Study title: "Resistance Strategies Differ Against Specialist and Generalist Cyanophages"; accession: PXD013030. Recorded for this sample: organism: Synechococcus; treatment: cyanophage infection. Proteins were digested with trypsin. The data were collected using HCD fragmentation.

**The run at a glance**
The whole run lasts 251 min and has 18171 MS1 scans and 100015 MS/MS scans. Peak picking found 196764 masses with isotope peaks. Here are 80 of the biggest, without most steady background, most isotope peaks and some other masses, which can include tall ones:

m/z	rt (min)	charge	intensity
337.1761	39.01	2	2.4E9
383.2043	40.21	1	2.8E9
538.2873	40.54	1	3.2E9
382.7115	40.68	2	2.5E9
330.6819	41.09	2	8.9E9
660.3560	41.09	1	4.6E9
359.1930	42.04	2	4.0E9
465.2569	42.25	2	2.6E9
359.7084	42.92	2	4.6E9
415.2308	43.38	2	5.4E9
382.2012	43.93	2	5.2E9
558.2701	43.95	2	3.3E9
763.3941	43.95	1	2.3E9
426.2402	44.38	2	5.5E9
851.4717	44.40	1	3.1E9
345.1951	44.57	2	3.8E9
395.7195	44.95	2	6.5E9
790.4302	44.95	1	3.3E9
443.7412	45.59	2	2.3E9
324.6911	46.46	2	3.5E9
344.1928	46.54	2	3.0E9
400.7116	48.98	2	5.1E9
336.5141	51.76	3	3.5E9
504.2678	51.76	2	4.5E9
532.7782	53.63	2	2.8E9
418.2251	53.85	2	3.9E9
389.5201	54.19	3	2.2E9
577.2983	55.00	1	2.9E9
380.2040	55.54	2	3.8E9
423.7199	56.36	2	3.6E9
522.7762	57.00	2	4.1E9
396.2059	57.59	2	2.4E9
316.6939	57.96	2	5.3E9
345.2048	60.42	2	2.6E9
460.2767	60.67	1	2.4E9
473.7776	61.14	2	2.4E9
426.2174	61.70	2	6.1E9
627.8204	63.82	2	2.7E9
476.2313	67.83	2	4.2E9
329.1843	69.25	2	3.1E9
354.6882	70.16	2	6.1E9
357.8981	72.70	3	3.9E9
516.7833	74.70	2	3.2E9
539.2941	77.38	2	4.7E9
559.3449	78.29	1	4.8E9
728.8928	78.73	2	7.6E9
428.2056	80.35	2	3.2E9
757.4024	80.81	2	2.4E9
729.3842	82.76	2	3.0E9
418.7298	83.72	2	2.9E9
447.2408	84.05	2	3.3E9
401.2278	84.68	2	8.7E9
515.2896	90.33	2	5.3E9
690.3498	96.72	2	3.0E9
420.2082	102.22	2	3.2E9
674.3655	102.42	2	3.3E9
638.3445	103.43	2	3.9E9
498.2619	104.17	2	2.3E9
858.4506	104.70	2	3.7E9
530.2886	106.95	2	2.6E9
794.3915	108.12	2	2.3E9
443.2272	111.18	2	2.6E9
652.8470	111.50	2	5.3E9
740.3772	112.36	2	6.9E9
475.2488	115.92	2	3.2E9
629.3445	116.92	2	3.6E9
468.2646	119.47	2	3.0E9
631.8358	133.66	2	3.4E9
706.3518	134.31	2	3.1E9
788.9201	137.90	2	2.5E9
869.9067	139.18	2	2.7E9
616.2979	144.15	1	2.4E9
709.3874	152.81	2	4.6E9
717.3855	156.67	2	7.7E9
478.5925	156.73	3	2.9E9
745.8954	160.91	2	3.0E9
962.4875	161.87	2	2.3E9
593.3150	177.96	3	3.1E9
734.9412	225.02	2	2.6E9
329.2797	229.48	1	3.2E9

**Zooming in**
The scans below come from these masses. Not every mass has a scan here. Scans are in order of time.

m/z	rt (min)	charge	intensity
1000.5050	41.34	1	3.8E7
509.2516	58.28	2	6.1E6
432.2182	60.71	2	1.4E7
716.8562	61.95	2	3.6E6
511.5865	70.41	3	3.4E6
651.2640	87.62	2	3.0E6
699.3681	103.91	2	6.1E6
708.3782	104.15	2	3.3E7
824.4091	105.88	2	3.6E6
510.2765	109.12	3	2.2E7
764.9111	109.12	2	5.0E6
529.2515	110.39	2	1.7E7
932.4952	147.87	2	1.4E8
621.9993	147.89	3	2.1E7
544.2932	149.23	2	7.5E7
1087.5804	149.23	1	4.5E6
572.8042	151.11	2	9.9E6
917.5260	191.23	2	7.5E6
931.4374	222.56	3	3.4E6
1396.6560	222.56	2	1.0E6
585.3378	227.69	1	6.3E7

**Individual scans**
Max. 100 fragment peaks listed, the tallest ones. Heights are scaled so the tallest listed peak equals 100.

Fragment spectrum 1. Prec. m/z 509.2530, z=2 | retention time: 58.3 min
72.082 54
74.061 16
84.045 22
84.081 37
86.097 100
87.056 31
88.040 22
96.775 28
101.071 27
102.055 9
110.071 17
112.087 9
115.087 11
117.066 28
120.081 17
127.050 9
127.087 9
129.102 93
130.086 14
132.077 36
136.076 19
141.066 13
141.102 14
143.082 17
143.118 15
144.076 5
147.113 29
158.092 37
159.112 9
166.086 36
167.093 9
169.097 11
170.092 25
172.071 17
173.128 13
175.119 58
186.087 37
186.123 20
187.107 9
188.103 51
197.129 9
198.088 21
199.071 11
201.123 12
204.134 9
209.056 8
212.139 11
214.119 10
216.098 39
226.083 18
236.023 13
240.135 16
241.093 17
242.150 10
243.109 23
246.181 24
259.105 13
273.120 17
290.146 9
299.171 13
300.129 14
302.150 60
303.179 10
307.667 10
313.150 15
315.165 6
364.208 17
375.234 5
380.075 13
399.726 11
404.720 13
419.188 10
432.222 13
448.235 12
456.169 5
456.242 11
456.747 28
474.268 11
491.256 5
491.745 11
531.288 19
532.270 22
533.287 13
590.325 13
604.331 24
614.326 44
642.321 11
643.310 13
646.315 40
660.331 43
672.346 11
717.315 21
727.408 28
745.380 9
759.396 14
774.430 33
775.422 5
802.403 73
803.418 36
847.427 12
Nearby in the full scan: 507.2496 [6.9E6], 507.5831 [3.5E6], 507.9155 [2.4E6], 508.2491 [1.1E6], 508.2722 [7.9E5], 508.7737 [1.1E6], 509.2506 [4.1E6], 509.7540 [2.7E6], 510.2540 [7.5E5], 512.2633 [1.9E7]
Peak identities:
175.119 y1+
290.146 y2+
419.188 y3+
532.270 y4+
660.331 y5+
759.396 y6+
172.071 b2+
259.105 b3+
158.092 y1-NH3+
273.120 y2-NH3+
642.321 y5-H2O+
643.310 y5-NH3+
241.093 b3-H2O+
144.076 a2+
315.165 int(SVQ)
72.082 imm(V)
84.045 imm(E-H2O)
86.097 imm(L/I)
87.056 imm(N)
88.040 imm(D)
101.071 imm(Q)
102.055 imm(E)
112.087 imm(R-NH3)
What it could be: {"GNSVQLEDR": "99%"}

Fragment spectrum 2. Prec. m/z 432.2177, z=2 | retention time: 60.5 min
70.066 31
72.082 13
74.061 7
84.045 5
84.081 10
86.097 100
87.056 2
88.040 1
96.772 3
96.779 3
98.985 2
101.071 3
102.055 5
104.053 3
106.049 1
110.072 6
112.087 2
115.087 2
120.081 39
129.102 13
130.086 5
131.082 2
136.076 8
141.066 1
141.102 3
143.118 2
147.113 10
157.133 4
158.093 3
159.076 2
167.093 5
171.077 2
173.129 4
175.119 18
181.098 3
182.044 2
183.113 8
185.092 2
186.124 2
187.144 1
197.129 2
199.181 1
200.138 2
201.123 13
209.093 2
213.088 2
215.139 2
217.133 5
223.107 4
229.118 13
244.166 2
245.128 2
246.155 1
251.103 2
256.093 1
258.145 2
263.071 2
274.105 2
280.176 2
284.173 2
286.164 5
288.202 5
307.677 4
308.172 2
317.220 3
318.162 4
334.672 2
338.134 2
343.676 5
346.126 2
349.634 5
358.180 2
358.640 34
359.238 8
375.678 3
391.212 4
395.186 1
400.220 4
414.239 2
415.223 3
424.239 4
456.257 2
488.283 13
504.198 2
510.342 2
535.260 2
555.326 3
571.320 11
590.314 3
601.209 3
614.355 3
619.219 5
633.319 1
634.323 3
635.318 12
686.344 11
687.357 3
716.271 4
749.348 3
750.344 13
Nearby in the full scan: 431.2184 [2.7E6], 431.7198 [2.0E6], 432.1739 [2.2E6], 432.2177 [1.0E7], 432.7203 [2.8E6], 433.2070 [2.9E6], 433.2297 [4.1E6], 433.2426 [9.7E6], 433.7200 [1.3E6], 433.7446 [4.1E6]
Peak identities:
175.119 y1+
288.202 y2+
359.238 y3+
488.283 y4+
635.318 y5+
318.162 y5++
750.344 y6+
375.678 y6++
229.118 b2+
158.093 y1-NH3+
571.320 y5-CH4SO+
286.164 y5-CH4SO++
686.344 y6-CH4SO+
343.676 y6-CH4SO++
201.123 a2+
400.220 precursor-CH4SO++
84.045 imm(E-H2O)
86.097 imm(L/I)
88.040 imm(D)
102.055 imm(E)
104.053 imm(M)
112.087 imm(R-NH3)
What it could be: {"LDM[+15.9949]EAIR": "99%"}

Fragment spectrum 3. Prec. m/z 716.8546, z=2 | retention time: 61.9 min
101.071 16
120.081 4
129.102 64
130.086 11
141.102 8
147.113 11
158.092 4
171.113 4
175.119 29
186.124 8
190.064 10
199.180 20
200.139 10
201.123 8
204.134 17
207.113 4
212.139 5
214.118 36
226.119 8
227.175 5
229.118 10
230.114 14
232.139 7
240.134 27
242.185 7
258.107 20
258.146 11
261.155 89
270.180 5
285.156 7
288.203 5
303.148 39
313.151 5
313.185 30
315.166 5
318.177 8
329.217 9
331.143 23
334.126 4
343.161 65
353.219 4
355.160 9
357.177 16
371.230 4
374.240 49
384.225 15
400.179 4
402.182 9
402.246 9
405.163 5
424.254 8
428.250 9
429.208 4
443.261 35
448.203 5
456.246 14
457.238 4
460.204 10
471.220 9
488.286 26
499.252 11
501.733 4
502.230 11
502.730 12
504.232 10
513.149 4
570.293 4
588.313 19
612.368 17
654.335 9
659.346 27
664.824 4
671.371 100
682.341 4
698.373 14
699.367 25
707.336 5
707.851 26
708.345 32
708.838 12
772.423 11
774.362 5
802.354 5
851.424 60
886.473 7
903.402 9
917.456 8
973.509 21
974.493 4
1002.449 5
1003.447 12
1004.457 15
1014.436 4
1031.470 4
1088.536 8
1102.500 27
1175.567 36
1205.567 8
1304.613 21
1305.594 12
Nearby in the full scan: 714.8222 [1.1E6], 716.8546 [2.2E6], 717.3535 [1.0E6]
Peak identities:
175.119 y1+
288.203 y2+
402.246 y3+
588.313 y5+
659.346 y6+
772.423 y7+
886.473 y8+
973.509 y9+
1088.536 y10+
1175.567 y11+
1304.613 y12+
258.146 b2+
460.204 b4+
331.143 b6++
774.362 b7+
1031.470 b10+
158.092 y1-NH3+
570.293 y5-H2O+
240.134 b2-H2O+
1014.436 b10-NH3+
707.851 precursor-H2O++
708.345 precursor-NH3++
258.107 int(AGE)
315.166 int(SNL)
357.177 int(ENI)
What it could be: {"KESDSNLAGENIR": "99%"}

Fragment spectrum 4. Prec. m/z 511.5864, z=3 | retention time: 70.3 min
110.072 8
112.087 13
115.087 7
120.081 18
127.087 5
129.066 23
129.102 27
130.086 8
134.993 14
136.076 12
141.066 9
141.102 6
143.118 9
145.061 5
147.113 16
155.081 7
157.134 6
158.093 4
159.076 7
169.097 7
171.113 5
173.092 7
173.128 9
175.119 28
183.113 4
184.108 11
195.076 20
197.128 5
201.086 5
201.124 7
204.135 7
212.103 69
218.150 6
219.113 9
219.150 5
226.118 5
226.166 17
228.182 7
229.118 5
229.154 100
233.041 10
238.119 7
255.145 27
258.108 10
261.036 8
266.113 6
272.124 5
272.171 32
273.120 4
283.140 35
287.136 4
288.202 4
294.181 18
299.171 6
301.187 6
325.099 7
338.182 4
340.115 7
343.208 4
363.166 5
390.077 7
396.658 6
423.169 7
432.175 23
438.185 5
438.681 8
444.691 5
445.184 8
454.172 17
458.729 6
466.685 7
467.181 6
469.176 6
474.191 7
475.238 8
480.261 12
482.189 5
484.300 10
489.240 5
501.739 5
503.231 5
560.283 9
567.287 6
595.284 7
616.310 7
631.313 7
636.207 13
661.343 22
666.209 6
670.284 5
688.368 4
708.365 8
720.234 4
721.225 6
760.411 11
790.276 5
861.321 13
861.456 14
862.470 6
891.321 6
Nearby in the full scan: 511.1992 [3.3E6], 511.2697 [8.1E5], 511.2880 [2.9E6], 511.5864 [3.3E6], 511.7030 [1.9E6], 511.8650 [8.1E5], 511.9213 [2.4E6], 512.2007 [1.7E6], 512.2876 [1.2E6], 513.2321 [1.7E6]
Peak identities:
175.119 y1+
338.182 y2+
475.238 y3+
661.343 y5+
760.411 y6+
861.456 y7+
567.287 y10++
129.066 b2+
258.108 b3+
158.093 y1-NH3+
110.072 imm(H)
112.087 imm(R-NH3)
136.076 imm(Y)
What it could be: {"GAEAASGQTVSVHYR": "90%"}

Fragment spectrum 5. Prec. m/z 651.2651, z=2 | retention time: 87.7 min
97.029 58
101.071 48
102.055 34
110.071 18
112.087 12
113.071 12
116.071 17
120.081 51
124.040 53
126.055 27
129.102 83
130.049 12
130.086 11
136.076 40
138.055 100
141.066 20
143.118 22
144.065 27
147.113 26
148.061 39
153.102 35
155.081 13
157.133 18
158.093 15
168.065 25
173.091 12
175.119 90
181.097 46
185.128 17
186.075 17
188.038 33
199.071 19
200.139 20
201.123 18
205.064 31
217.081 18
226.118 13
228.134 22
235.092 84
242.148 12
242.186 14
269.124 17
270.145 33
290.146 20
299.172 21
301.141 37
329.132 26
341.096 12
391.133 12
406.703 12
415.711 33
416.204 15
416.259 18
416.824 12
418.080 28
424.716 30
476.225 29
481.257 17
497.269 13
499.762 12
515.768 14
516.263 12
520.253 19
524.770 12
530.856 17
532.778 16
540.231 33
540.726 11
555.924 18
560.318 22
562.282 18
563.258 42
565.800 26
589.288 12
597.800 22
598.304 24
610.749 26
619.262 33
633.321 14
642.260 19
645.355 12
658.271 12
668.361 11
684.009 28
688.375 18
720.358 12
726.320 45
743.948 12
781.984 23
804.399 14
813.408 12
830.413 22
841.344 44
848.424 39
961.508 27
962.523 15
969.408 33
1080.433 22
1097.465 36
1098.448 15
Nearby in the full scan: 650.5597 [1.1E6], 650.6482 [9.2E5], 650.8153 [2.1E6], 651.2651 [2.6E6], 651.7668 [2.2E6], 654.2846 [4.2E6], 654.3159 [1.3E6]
Peak identities:
175.119 y1+
290.146 y2+
476.225 y3+
563.258 y4+
726.320 y5+
841.344 y6+
969.408 y7+
1097.465 y8+
205.064 b2+
158.093 y1-NH3+
1080.433 y8-NH3+
540.231 y8-H2O++
540.726 y8-NH3++
141.066 b2-CH4SO+
269.124 b3-CH4SO+
619.262 precursor-CH4SO++
642.260 precursor-H2O++
101.071 imm(Q)
112.087 imm(R-NH3)
136.076 imm(Y)
What it could be: {"GM[+15.9949]QQDYSWDR": "99%"}

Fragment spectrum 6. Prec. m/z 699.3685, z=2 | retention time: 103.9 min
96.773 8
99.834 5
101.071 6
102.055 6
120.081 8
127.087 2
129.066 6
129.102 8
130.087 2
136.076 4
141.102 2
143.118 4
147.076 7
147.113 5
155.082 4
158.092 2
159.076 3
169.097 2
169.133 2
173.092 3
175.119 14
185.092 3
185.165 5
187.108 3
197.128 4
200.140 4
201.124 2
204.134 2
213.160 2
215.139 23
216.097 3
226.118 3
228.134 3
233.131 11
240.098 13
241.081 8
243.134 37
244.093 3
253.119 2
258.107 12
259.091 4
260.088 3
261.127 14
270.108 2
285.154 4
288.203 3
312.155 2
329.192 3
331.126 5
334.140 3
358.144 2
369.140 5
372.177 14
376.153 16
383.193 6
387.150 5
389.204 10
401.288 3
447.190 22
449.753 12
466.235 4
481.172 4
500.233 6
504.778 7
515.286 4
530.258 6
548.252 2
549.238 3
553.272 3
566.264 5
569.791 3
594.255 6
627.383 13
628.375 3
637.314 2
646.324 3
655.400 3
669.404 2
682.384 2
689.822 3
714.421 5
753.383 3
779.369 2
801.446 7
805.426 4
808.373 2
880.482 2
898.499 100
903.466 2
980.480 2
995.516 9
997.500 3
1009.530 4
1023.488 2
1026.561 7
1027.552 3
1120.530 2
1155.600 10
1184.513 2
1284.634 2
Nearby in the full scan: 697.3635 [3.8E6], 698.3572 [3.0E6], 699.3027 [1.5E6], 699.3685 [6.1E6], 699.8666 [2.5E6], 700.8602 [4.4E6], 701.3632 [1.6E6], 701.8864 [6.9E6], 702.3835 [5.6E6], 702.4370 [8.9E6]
Peak identities:
175.119 y1+
288.203 y2+
401.288 y3+
627.383 y5+
714.421 y6+
801.446 y7+
898.499 y8+
449.753 y8++
1026.561 y9+
1155.600 y10+
1284.634 y11+
243.134 b2+
372.177 b3+
500.233 b4+
158.092 y1-NH3+
880.482 y8-H2O+
1009.530 y9-NH3+
504.778 y9-H2O++
569.791 y10-NH3++
215.139 a2+
185.092 int(PS)
226.118 int(QP)
240.098 int(EQ-H2O)
241.081 int(EE-H2O)
258.107 int(EQ)
259.091 int(EE)
369.140 int(EEQ-H2O)
387.150 int(EEQ)
101.071 imm(Q)
102.055 imm(E)
What it could be: {"IEEQPSSPELIR": "99%"}

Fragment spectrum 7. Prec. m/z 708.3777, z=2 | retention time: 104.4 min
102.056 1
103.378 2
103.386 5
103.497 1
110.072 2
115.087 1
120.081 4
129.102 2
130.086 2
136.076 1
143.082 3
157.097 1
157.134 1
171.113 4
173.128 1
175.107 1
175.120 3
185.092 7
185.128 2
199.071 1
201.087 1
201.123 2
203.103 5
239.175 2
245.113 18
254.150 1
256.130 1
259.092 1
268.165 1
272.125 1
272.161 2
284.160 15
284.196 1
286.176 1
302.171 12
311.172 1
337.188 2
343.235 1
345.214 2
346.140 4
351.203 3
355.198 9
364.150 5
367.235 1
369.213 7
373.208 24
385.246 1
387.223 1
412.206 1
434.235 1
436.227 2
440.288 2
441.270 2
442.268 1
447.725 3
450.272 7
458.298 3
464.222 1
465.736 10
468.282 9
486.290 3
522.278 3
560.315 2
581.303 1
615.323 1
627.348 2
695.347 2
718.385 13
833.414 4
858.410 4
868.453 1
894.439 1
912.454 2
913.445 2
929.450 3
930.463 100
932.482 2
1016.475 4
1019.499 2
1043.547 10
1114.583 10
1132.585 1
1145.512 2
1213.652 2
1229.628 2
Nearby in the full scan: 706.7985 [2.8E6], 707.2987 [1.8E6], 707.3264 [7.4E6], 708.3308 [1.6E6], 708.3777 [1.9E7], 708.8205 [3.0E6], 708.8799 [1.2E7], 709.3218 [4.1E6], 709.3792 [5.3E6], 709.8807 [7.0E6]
Peak identities:
175.120 y1+
560.315 y5+
718.385 y7+
833.414 y8+
930.463 y9+
465.736 y9++
1043.547 y10+
522.278 y10++
1114.583 y11+
1213.652 y12+
203.103 b2+
302.171 b3+
373.208 b4+
486.290 b5+
912.454 y9-H2O+
185.092 b2-H2O+
284.160 b3-H2O+
355.198 b4-H2O+
468.282 b5-H2O+
175.107 a2+
345.214 a4+
458.298 a5+
157.134 int(AL-CO)
171.113 int(VA)
173.128 int(TV-CO)
185.128 int(AL)
201.123 int(TV)
254.150 int(TVA-H2O)
272.161 int(TVA)
284.196 int(VAL)
385.246 int(TVAL)
What it could be: {"TTVALPN[+0.9840]GTGQTVR": "99%"}

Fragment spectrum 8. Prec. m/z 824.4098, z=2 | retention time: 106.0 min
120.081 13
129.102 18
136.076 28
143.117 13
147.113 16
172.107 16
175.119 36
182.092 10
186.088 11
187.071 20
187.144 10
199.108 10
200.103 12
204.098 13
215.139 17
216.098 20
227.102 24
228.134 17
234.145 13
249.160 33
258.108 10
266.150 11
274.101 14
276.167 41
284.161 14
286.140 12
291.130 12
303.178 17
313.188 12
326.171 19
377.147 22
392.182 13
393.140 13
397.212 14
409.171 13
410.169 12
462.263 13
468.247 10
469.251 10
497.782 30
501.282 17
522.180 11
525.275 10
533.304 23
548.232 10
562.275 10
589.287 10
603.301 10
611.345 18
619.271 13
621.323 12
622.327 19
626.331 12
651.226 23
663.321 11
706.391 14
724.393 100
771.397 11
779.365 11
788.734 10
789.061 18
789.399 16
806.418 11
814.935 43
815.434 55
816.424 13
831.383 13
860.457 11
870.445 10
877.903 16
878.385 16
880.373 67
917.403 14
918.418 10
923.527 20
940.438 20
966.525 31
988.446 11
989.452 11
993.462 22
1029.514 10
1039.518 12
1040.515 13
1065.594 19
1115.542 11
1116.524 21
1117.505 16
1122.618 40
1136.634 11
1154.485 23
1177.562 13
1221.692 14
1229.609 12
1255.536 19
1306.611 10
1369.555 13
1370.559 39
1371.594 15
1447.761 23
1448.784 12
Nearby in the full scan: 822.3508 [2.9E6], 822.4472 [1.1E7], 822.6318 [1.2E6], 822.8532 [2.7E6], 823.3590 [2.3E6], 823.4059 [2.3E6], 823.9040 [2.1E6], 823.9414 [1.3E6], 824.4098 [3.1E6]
Peak identities:
175.119 y1+
276.167 y2+
940.438 y8+
228.134 b3+
706.391 b7+
143.117 a2+
136.076 imm(Y)
What it could be: {"AVGIEHVYVATDDTR with an M+2 precursor": "35%"}

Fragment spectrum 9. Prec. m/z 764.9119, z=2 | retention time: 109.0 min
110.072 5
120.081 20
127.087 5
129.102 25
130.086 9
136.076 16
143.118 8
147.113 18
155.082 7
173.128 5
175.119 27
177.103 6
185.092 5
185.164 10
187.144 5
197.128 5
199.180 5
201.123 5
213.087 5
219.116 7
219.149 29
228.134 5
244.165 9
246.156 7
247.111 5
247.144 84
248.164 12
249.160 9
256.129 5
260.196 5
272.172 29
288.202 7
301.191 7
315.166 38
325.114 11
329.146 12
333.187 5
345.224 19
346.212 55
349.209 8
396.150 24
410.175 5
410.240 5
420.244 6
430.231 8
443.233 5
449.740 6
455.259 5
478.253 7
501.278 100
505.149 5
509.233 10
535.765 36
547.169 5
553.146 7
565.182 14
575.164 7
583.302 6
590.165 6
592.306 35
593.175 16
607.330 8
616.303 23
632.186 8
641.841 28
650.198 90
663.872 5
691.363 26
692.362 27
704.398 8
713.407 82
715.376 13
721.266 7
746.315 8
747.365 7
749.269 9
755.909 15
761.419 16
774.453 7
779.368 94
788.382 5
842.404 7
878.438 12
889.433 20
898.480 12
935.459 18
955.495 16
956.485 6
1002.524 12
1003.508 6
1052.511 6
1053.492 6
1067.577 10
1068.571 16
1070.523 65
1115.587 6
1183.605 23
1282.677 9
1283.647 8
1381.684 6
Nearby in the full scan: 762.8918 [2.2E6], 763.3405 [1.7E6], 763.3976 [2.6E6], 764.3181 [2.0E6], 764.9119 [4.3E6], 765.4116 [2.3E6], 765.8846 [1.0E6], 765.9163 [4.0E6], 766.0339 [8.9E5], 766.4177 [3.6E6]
Peak identities:
147.113 y1+
248.164 y2+
349.209 y3+
420.244 y4+
704.398 y7+
761.419 y8+
898.480 y9+
449.740 y9++
955.495 y10+
478.253 y10++
1070.523 y11+
535.765 y11++
1183.605 y12+
592.306 y12++
1282.677 y13+
641.841 y13++
715.376 y14++
247.144 b2+
346.212 b3+
129.102 y1-H2O+
130.086 y1-NH3+
1052.511 y11-H2O+
1053.492 y11-NH3+
583.302 y12-H2O++
219.149 a2+
755.909 precursor-H2O++
110.072 imm(H)
120.081 imm(F)
What it could be: {"VFVIN[+0.9840]GHGGNIATTK": "99%"}

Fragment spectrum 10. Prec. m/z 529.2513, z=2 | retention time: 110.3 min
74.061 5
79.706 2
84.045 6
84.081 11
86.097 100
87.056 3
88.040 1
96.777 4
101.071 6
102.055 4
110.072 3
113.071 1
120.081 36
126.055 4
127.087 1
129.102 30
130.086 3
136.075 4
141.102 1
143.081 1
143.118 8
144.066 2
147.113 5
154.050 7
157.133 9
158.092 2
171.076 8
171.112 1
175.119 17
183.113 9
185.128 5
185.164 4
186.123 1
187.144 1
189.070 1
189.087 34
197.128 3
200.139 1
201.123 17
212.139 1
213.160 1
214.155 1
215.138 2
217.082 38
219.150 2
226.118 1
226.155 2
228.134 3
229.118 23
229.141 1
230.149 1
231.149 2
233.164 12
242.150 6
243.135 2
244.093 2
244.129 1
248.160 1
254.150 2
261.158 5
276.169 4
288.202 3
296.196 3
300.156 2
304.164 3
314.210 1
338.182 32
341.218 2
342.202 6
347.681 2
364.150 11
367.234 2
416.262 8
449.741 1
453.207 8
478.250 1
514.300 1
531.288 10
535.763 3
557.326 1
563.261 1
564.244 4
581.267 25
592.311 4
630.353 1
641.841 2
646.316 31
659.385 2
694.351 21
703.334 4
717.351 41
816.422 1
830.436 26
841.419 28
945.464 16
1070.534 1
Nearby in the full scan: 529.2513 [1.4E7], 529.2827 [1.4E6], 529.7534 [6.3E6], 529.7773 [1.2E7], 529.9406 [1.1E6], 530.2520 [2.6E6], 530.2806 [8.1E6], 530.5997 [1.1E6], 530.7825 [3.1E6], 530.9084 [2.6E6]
Peak identities:
175.119 y1+
338.182 y2+
453.207 y3+
581.267 y4+
694.351 y5+
347.681 y5++
841.419 y6+
217.082 b2+
364.150 b3+
158.092 y1-NH3+
563.261 y4-H2O+
564.244 y4-NH3+
189.087 a2+
214.155 int(LQ-CO)
233.164 int(FL-CO)
242.150 int(LQ)
244.093 int(QD)
261.158 int(FL)
84.045 imm(E-H2O)
86.097 imm(L/I)
88.040 imm(D)
101.071 imm(Q)
102.055 imm(E)
120.081 imm(F)
136.075 imm(Y)
What it could be: {"SEFLQDYR": "99%"}

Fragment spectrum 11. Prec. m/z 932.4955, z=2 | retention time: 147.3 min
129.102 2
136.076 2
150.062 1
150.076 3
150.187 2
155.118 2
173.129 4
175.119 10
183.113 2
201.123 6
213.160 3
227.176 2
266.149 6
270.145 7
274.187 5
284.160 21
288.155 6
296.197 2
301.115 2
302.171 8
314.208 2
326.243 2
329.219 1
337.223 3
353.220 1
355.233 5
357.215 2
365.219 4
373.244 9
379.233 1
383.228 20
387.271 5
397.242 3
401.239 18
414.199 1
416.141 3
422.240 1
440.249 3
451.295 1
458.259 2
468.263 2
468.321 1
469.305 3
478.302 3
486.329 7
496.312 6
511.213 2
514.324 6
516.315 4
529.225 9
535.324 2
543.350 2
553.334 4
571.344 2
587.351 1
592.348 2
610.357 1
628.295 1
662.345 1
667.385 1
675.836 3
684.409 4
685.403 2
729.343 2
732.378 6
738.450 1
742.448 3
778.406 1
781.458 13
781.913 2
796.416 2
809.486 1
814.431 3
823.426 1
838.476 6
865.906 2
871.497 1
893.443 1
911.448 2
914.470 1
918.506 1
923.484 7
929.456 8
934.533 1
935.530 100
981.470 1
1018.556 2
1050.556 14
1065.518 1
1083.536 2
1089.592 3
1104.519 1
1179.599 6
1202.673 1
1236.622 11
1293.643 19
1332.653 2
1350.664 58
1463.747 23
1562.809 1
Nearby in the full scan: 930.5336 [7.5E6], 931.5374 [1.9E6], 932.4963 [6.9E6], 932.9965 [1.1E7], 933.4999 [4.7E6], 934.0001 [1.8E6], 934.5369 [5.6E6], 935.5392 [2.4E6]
Peak identities:
175.119 y1+
274.187 y2+
387.271 y3+
516.315 y4+
587.351 y5+
684.409 y6+
781.458 y7+
838.476 y8+
935.530 y9+
1050.556 y10+
1179.599 y11+
1236.622 y12+
1293.643 y13+
1350.664 y14+
675.836 y14++
1463.747 y15+
732.378 y15++
1562.809 y16+
781.913 y16++
201.123 b2+
302.171 b3+
401.239 b4+
514.324 b5+
571.344 b6+
814.431 b9+
929.456 b10+
1083.536 b12+
918.506 y9-NH3+
1332.653 y14-H2O+
823.426 y17-H2O++
183.113 b2-H2O+
284.160 b3-H2O+
383.228 b4-H2O+
496.312 b5-H2O+
553.334 b6-H2O+
610.357 b7-H2O+
796.416 b9-H2O+
911.448 b10-H2O+
1065.518 b12-H2O+
173.129 a2+
373.244 a4+
486.329 a5+
543.350 a6+
923.484 precursor-H2O++
213.160 int(VL)
266.149 int(PPA)
270.145 int(STV-H2O)
288.155 int(STV)
296.197 int(TVL-H2O)
301.115 int(GGGE)
314.208 int(TVL)
What it could be: {"LSTVLGGGEDPGPPAEIVR": "99%"}

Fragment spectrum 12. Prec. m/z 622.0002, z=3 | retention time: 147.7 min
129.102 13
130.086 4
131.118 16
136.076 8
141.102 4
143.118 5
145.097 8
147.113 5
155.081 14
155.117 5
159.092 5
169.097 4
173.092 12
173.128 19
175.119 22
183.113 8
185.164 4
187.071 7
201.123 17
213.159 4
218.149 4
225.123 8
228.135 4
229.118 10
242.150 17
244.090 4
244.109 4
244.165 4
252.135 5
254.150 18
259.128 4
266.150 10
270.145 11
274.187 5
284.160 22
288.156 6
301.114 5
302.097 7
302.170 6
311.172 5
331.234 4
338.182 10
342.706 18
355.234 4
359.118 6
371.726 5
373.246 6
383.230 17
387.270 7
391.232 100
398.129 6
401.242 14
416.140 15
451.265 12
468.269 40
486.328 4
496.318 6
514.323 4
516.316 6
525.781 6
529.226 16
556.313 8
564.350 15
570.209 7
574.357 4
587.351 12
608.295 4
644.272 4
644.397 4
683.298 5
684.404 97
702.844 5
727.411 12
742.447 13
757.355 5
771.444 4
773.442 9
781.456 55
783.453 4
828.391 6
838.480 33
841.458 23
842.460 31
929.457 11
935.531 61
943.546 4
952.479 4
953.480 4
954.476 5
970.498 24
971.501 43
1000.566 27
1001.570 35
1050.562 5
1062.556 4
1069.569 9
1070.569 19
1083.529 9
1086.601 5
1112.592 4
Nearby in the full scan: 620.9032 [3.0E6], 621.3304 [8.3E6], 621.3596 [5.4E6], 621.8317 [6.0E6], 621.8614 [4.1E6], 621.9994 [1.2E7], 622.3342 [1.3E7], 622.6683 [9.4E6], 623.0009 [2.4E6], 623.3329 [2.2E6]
The same neutral mass as scan 11, at another charge and at about the same time. The peaks in common include that scan's y3+, y4+, y5+, y6+, y7+, y8+, y9+ and y10+.
Peak identities:
175.119 y1+
274.187 y2+
387.270 y3+
516.316 y4+
587.351 y5+
684.404 y6+
342.706 y6++
781.456 y7+
391.232 y7++
838.480 y8+
935.531 y9+
468.269 y9++
1050.562 y10+
525.781 y10++
201.123 b2+
302.170 b3+
401.242 b4+
514.323 b5+
929.457 b10+
1083.529 b12+
183.113 b2-H2O+
284.160 b3-H2O+
383.230 b4-H2O+
496.318 b5-H2O+
173.128 a2+
373.246 a4+
486.328 a5+
141.102 int(PA-CO)
155.081 int(PG)
169.097 int(PA)
185.164 int(VL-CO)
187.071 int(GE)
213.159 int(VL)
228.135 int(LGG)
252.135 int(PGP)
266.150 int(PPA)
270.145 int(STV-H2O)
288.156 int(STV)
301.114 int(GGGE)
302.097 int(GED)
359.118 int(GGED)
What it could be: {"LSTVLGGGEDPGPPAEIVR": "99%"}

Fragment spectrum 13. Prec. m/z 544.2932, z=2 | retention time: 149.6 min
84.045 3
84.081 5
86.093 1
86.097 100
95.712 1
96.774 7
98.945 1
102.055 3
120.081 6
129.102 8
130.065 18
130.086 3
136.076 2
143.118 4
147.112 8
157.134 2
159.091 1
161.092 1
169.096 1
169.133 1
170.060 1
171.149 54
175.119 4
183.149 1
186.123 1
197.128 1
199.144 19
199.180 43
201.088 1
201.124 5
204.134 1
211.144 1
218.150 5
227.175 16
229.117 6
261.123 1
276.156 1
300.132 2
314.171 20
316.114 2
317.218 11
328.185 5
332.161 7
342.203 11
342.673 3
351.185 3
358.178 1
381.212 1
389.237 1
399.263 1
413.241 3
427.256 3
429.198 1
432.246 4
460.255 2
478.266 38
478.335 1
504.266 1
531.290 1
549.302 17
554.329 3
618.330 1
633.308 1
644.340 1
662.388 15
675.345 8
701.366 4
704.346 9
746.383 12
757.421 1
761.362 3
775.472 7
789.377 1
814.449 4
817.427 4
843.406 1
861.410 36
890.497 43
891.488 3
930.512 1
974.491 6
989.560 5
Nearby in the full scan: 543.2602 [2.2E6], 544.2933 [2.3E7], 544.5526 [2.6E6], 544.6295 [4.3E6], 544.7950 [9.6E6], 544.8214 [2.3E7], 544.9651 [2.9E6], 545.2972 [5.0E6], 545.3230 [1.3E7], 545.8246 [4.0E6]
Peak identities:
147.112 y1+
317.218 y3+
432.246 y4+
618.330 y5+
675.345 y6+
746.383 y7+
861.410 y8+
974.491 y9+
227.175 b2+
342.203 b3+
413.241 b4+
129.102 y1-H2O+
130.086 y1-NH3+
843.406 y8-H2O+
199.180 a2+
201.124 int(LD-CO)
229.117 int(LD)
84.081 imm(K-NH3)
86.097 imm(L/I)
159.091 imm(W)
What it could be: {"LLDAGWDGLK": "98%"}

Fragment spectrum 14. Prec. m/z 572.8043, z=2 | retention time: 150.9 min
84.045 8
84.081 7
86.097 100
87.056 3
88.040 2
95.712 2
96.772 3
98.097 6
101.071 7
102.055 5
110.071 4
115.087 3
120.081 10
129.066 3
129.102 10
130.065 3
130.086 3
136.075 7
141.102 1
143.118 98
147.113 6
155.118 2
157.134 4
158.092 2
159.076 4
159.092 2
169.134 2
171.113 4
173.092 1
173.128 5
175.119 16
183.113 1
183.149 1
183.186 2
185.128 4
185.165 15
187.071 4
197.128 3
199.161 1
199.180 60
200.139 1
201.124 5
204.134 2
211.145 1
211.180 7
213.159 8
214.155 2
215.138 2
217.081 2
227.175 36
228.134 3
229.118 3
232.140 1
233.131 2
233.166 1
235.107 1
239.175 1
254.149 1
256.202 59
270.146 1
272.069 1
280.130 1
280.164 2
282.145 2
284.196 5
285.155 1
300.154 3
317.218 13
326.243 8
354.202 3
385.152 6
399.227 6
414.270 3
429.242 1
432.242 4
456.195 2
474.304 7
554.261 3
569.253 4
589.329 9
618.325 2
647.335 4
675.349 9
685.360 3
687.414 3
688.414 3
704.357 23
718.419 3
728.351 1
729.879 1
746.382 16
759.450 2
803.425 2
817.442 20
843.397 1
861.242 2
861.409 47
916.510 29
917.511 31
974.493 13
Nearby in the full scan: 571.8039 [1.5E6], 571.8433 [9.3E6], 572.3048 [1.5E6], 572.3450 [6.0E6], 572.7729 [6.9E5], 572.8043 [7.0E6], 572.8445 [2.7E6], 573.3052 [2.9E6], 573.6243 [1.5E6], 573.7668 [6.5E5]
Compared with scan 13, this peptide measures about 57.02 Da heavier. The peaks in common include that scan's y1+, y3+, y4+, y5+, y6+, y7+, y8+ and y9+. Shifted by that mass: scan 13's b2+ to 284.196, b3+ to 399.227.
Peak identities:
147.113 y1+
317.218 y3+
432.242 y4+
618.325 y5+
675.349 y6+
746.382 y7+
861.409 y8+
974.493 y9+
171.113 b1+
284.196 b2+
399.227 b3+
129.102 y1-H2O+
130.086 y1-NH3+
843.397 y8-H2O+
143.118 a1+
256.202 a2+
101.071 int(AG-CO)
129.066 int(AG)
159.076 int(DA-CO)
187.071 int(DA)
201.124 int(LD-CO)
229.118 int(LD)
300.154 int(LDA)
84.081 imm(K-NH3)
86.097 imm(L/I)
88.040 imm(D)
159.092 imm(W)
What it could be: {"[+57.0215]-LLDAGWDGLK": "85%"}

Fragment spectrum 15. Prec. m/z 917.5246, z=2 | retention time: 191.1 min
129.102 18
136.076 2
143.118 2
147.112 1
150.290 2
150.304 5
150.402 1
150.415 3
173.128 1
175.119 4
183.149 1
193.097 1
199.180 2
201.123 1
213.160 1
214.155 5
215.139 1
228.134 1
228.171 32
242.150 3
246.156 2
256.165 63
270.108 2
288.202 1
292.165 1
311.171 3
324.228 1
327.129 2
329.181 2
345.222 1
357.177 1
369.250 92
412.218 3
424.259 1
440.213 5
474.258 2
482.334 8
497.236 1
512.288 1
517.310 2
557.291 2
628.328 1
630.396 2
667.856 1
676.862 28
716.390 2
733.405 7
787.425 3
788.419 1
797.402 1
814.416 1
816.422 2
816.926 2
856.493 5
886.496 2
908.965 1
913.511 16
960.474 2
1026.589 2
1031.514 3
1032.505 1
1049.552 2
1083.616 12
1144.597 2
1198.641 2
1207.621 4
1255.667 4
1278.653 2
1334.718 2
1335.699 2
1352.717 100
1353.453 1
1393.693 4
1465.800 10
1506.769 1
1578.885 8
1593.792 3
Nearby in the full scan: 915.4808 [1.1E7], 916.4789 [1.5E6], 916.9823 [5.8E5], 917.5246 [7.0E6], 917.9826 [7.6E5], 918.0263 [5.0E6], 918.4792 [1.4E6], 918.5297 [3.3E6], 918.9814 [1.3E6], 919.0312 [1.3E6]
Peak identities:
175.119 y1+
246.156 y2+
345.222 y3+
517.310 y5+
630.396 y6+
856.493 y8+
913.511 y9+
1026.589 y10+
1083.616 y11+
1198.641 y12+
1255.667 y13+
1352.717 y14+
676.862 y14++
1465.800 y15+
733.405 y15++
1578.885 y16+
256.165 b2+
369.250 b3+
482.334 b4+
1334.718 y14-H2O+
1335.699 y14-NH3+
667.856 y14-H2O++
129.102 a1+
228.171 a2+
213.160 int(VL)
215.139 int(IT)
228.134 int(GIG)
242.150 int(AVA)
270.108 int(PGD)
324.228 int(LLP)
327.129 int(PGDG)
440.213 int(PGDGI)
497.236 int(PGDGIG)
What it could be: {"[+57.0215]-VVLLPGDGIGPEITAVAR": "70%"}

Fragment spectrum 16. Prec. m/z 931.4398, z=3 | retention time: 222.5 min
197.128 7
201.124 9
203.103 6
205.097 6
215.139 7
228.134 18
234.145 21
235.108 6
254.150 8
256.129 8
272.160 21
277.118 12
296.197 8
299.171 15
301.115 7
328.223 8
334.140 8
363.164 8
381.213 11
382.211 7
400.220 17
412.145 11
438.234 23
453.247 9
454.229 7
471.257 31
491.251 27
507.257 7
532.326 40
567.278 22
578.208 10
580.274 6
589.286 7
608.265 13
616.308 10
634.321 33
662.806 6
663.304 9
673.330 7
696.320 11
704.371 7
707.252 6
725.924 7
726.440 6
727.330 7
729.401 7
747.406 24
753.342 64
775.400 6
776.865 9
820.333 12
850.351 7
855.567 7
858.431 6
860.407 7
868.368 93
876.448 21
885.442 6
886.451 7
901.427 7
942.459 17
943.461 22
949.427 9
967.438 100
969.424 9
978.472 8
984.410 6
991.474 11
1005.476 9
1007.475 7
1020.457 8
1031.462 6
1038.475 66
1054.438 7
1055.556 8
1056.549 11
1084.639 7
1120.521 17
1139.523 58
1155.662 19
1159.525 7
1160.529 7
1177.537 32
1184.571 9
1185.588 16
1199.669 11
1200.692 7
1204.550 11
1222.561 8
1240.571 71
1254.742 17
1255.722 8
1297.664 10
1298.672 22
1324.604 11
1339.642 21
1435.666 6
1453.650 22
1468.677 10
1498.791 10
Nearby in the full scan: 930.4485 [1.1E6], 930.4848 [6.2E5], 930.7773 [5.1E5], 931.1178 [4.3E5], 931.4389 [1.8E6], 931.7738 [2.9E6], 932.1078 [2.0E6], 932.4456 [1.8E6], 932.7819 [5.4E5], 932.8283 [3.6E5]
Peak identities:
234.145 y2+
381.213 y3+
438.234 y4+
567.278 y5+
696.320 y6+
753.342 y7+
868.368 y8+
967.438 y9+
1038.475 y10+
1139.523 y11+
1240.571 y12+
1339.642 y13+
1468.677 y14+
272.160 b3+
400.220 b4+
471.257 b5+
634.321 b6+
747.406 b7+
876.448 b8+
991.474 b9+
1120.521 b10+
1177.537 b11+
1324.604 b12+
1453.650 b13+
850.351 y8-H2O+
949.427 y9-H2O+
1020.457 y10-H2O+
1222.561 y12-H2O+
254.150 b3-H2O+
382.211 b4-H2O+
453.247 b5-H2O+
454.229 b5-NH3+
616.308 b6-H2O+
858.431 b8-H2O+
1159.525 b11-H2O+
201.124 int(VT)
203.103 int(TT)
205.097 int(GF)
228.134 int(VQ)
235.108 int(AY)
277.118 int(FE)
299.171 int(AVQ)
334.140 int(EGF)
363.164 int(QAY)
1160.529 b11-H2O+ 13C
What it could be: {"TAVQAYLEDEGFEVTTAVDGEEGFSK": "90%"}

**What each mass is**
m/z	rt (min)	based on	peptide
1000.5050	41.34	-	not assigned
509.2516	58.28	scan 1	GNSVQLEDR
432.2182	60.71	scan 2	LDM[+15.9949]EAIR
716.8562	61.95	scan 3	KESDSNLAGENIR
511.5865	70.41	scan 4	GAEAASGQTVSVHYR
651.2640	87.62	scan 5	GM[+15.9949]QQDYSWDR
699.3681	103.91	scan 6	IEEQPSSPELIR
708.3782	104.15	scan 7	TTVALPN[+0.9840]GTGQTVR
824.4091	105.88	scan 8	AVGIEHVYVATDDTR with an M+2 precursor (only a guess)
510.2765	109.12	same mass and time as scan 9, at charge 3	VFVIN[+0.9840]GHGGNIATTK
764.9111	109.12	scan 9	VFVIN[+0.9840]GHGGNIATTK
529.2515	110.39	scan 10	SEFLQDYR
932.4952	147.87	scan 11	LSTVLGGGEDPGPPAEIVR
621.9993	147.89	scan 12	LSTVLGGGEDPGPPAEIVR
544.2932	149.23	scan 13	LLDAGWDGLK
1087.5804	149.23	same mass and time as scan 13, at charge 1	LLDAGWDGLK
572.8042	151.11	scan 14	[+57.0215]-LLDAGWDGLK
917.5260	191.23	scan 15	[+57.0215]-VVLLPGDGIGPEITAVAR (uncertain)
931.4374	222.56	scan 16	TAVQAYLEDEGFEVTTAVDGEEGFSK
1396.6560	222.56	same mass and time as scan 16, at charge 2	TAVQAYLEDEGFEVTTAVDGEEGFSK
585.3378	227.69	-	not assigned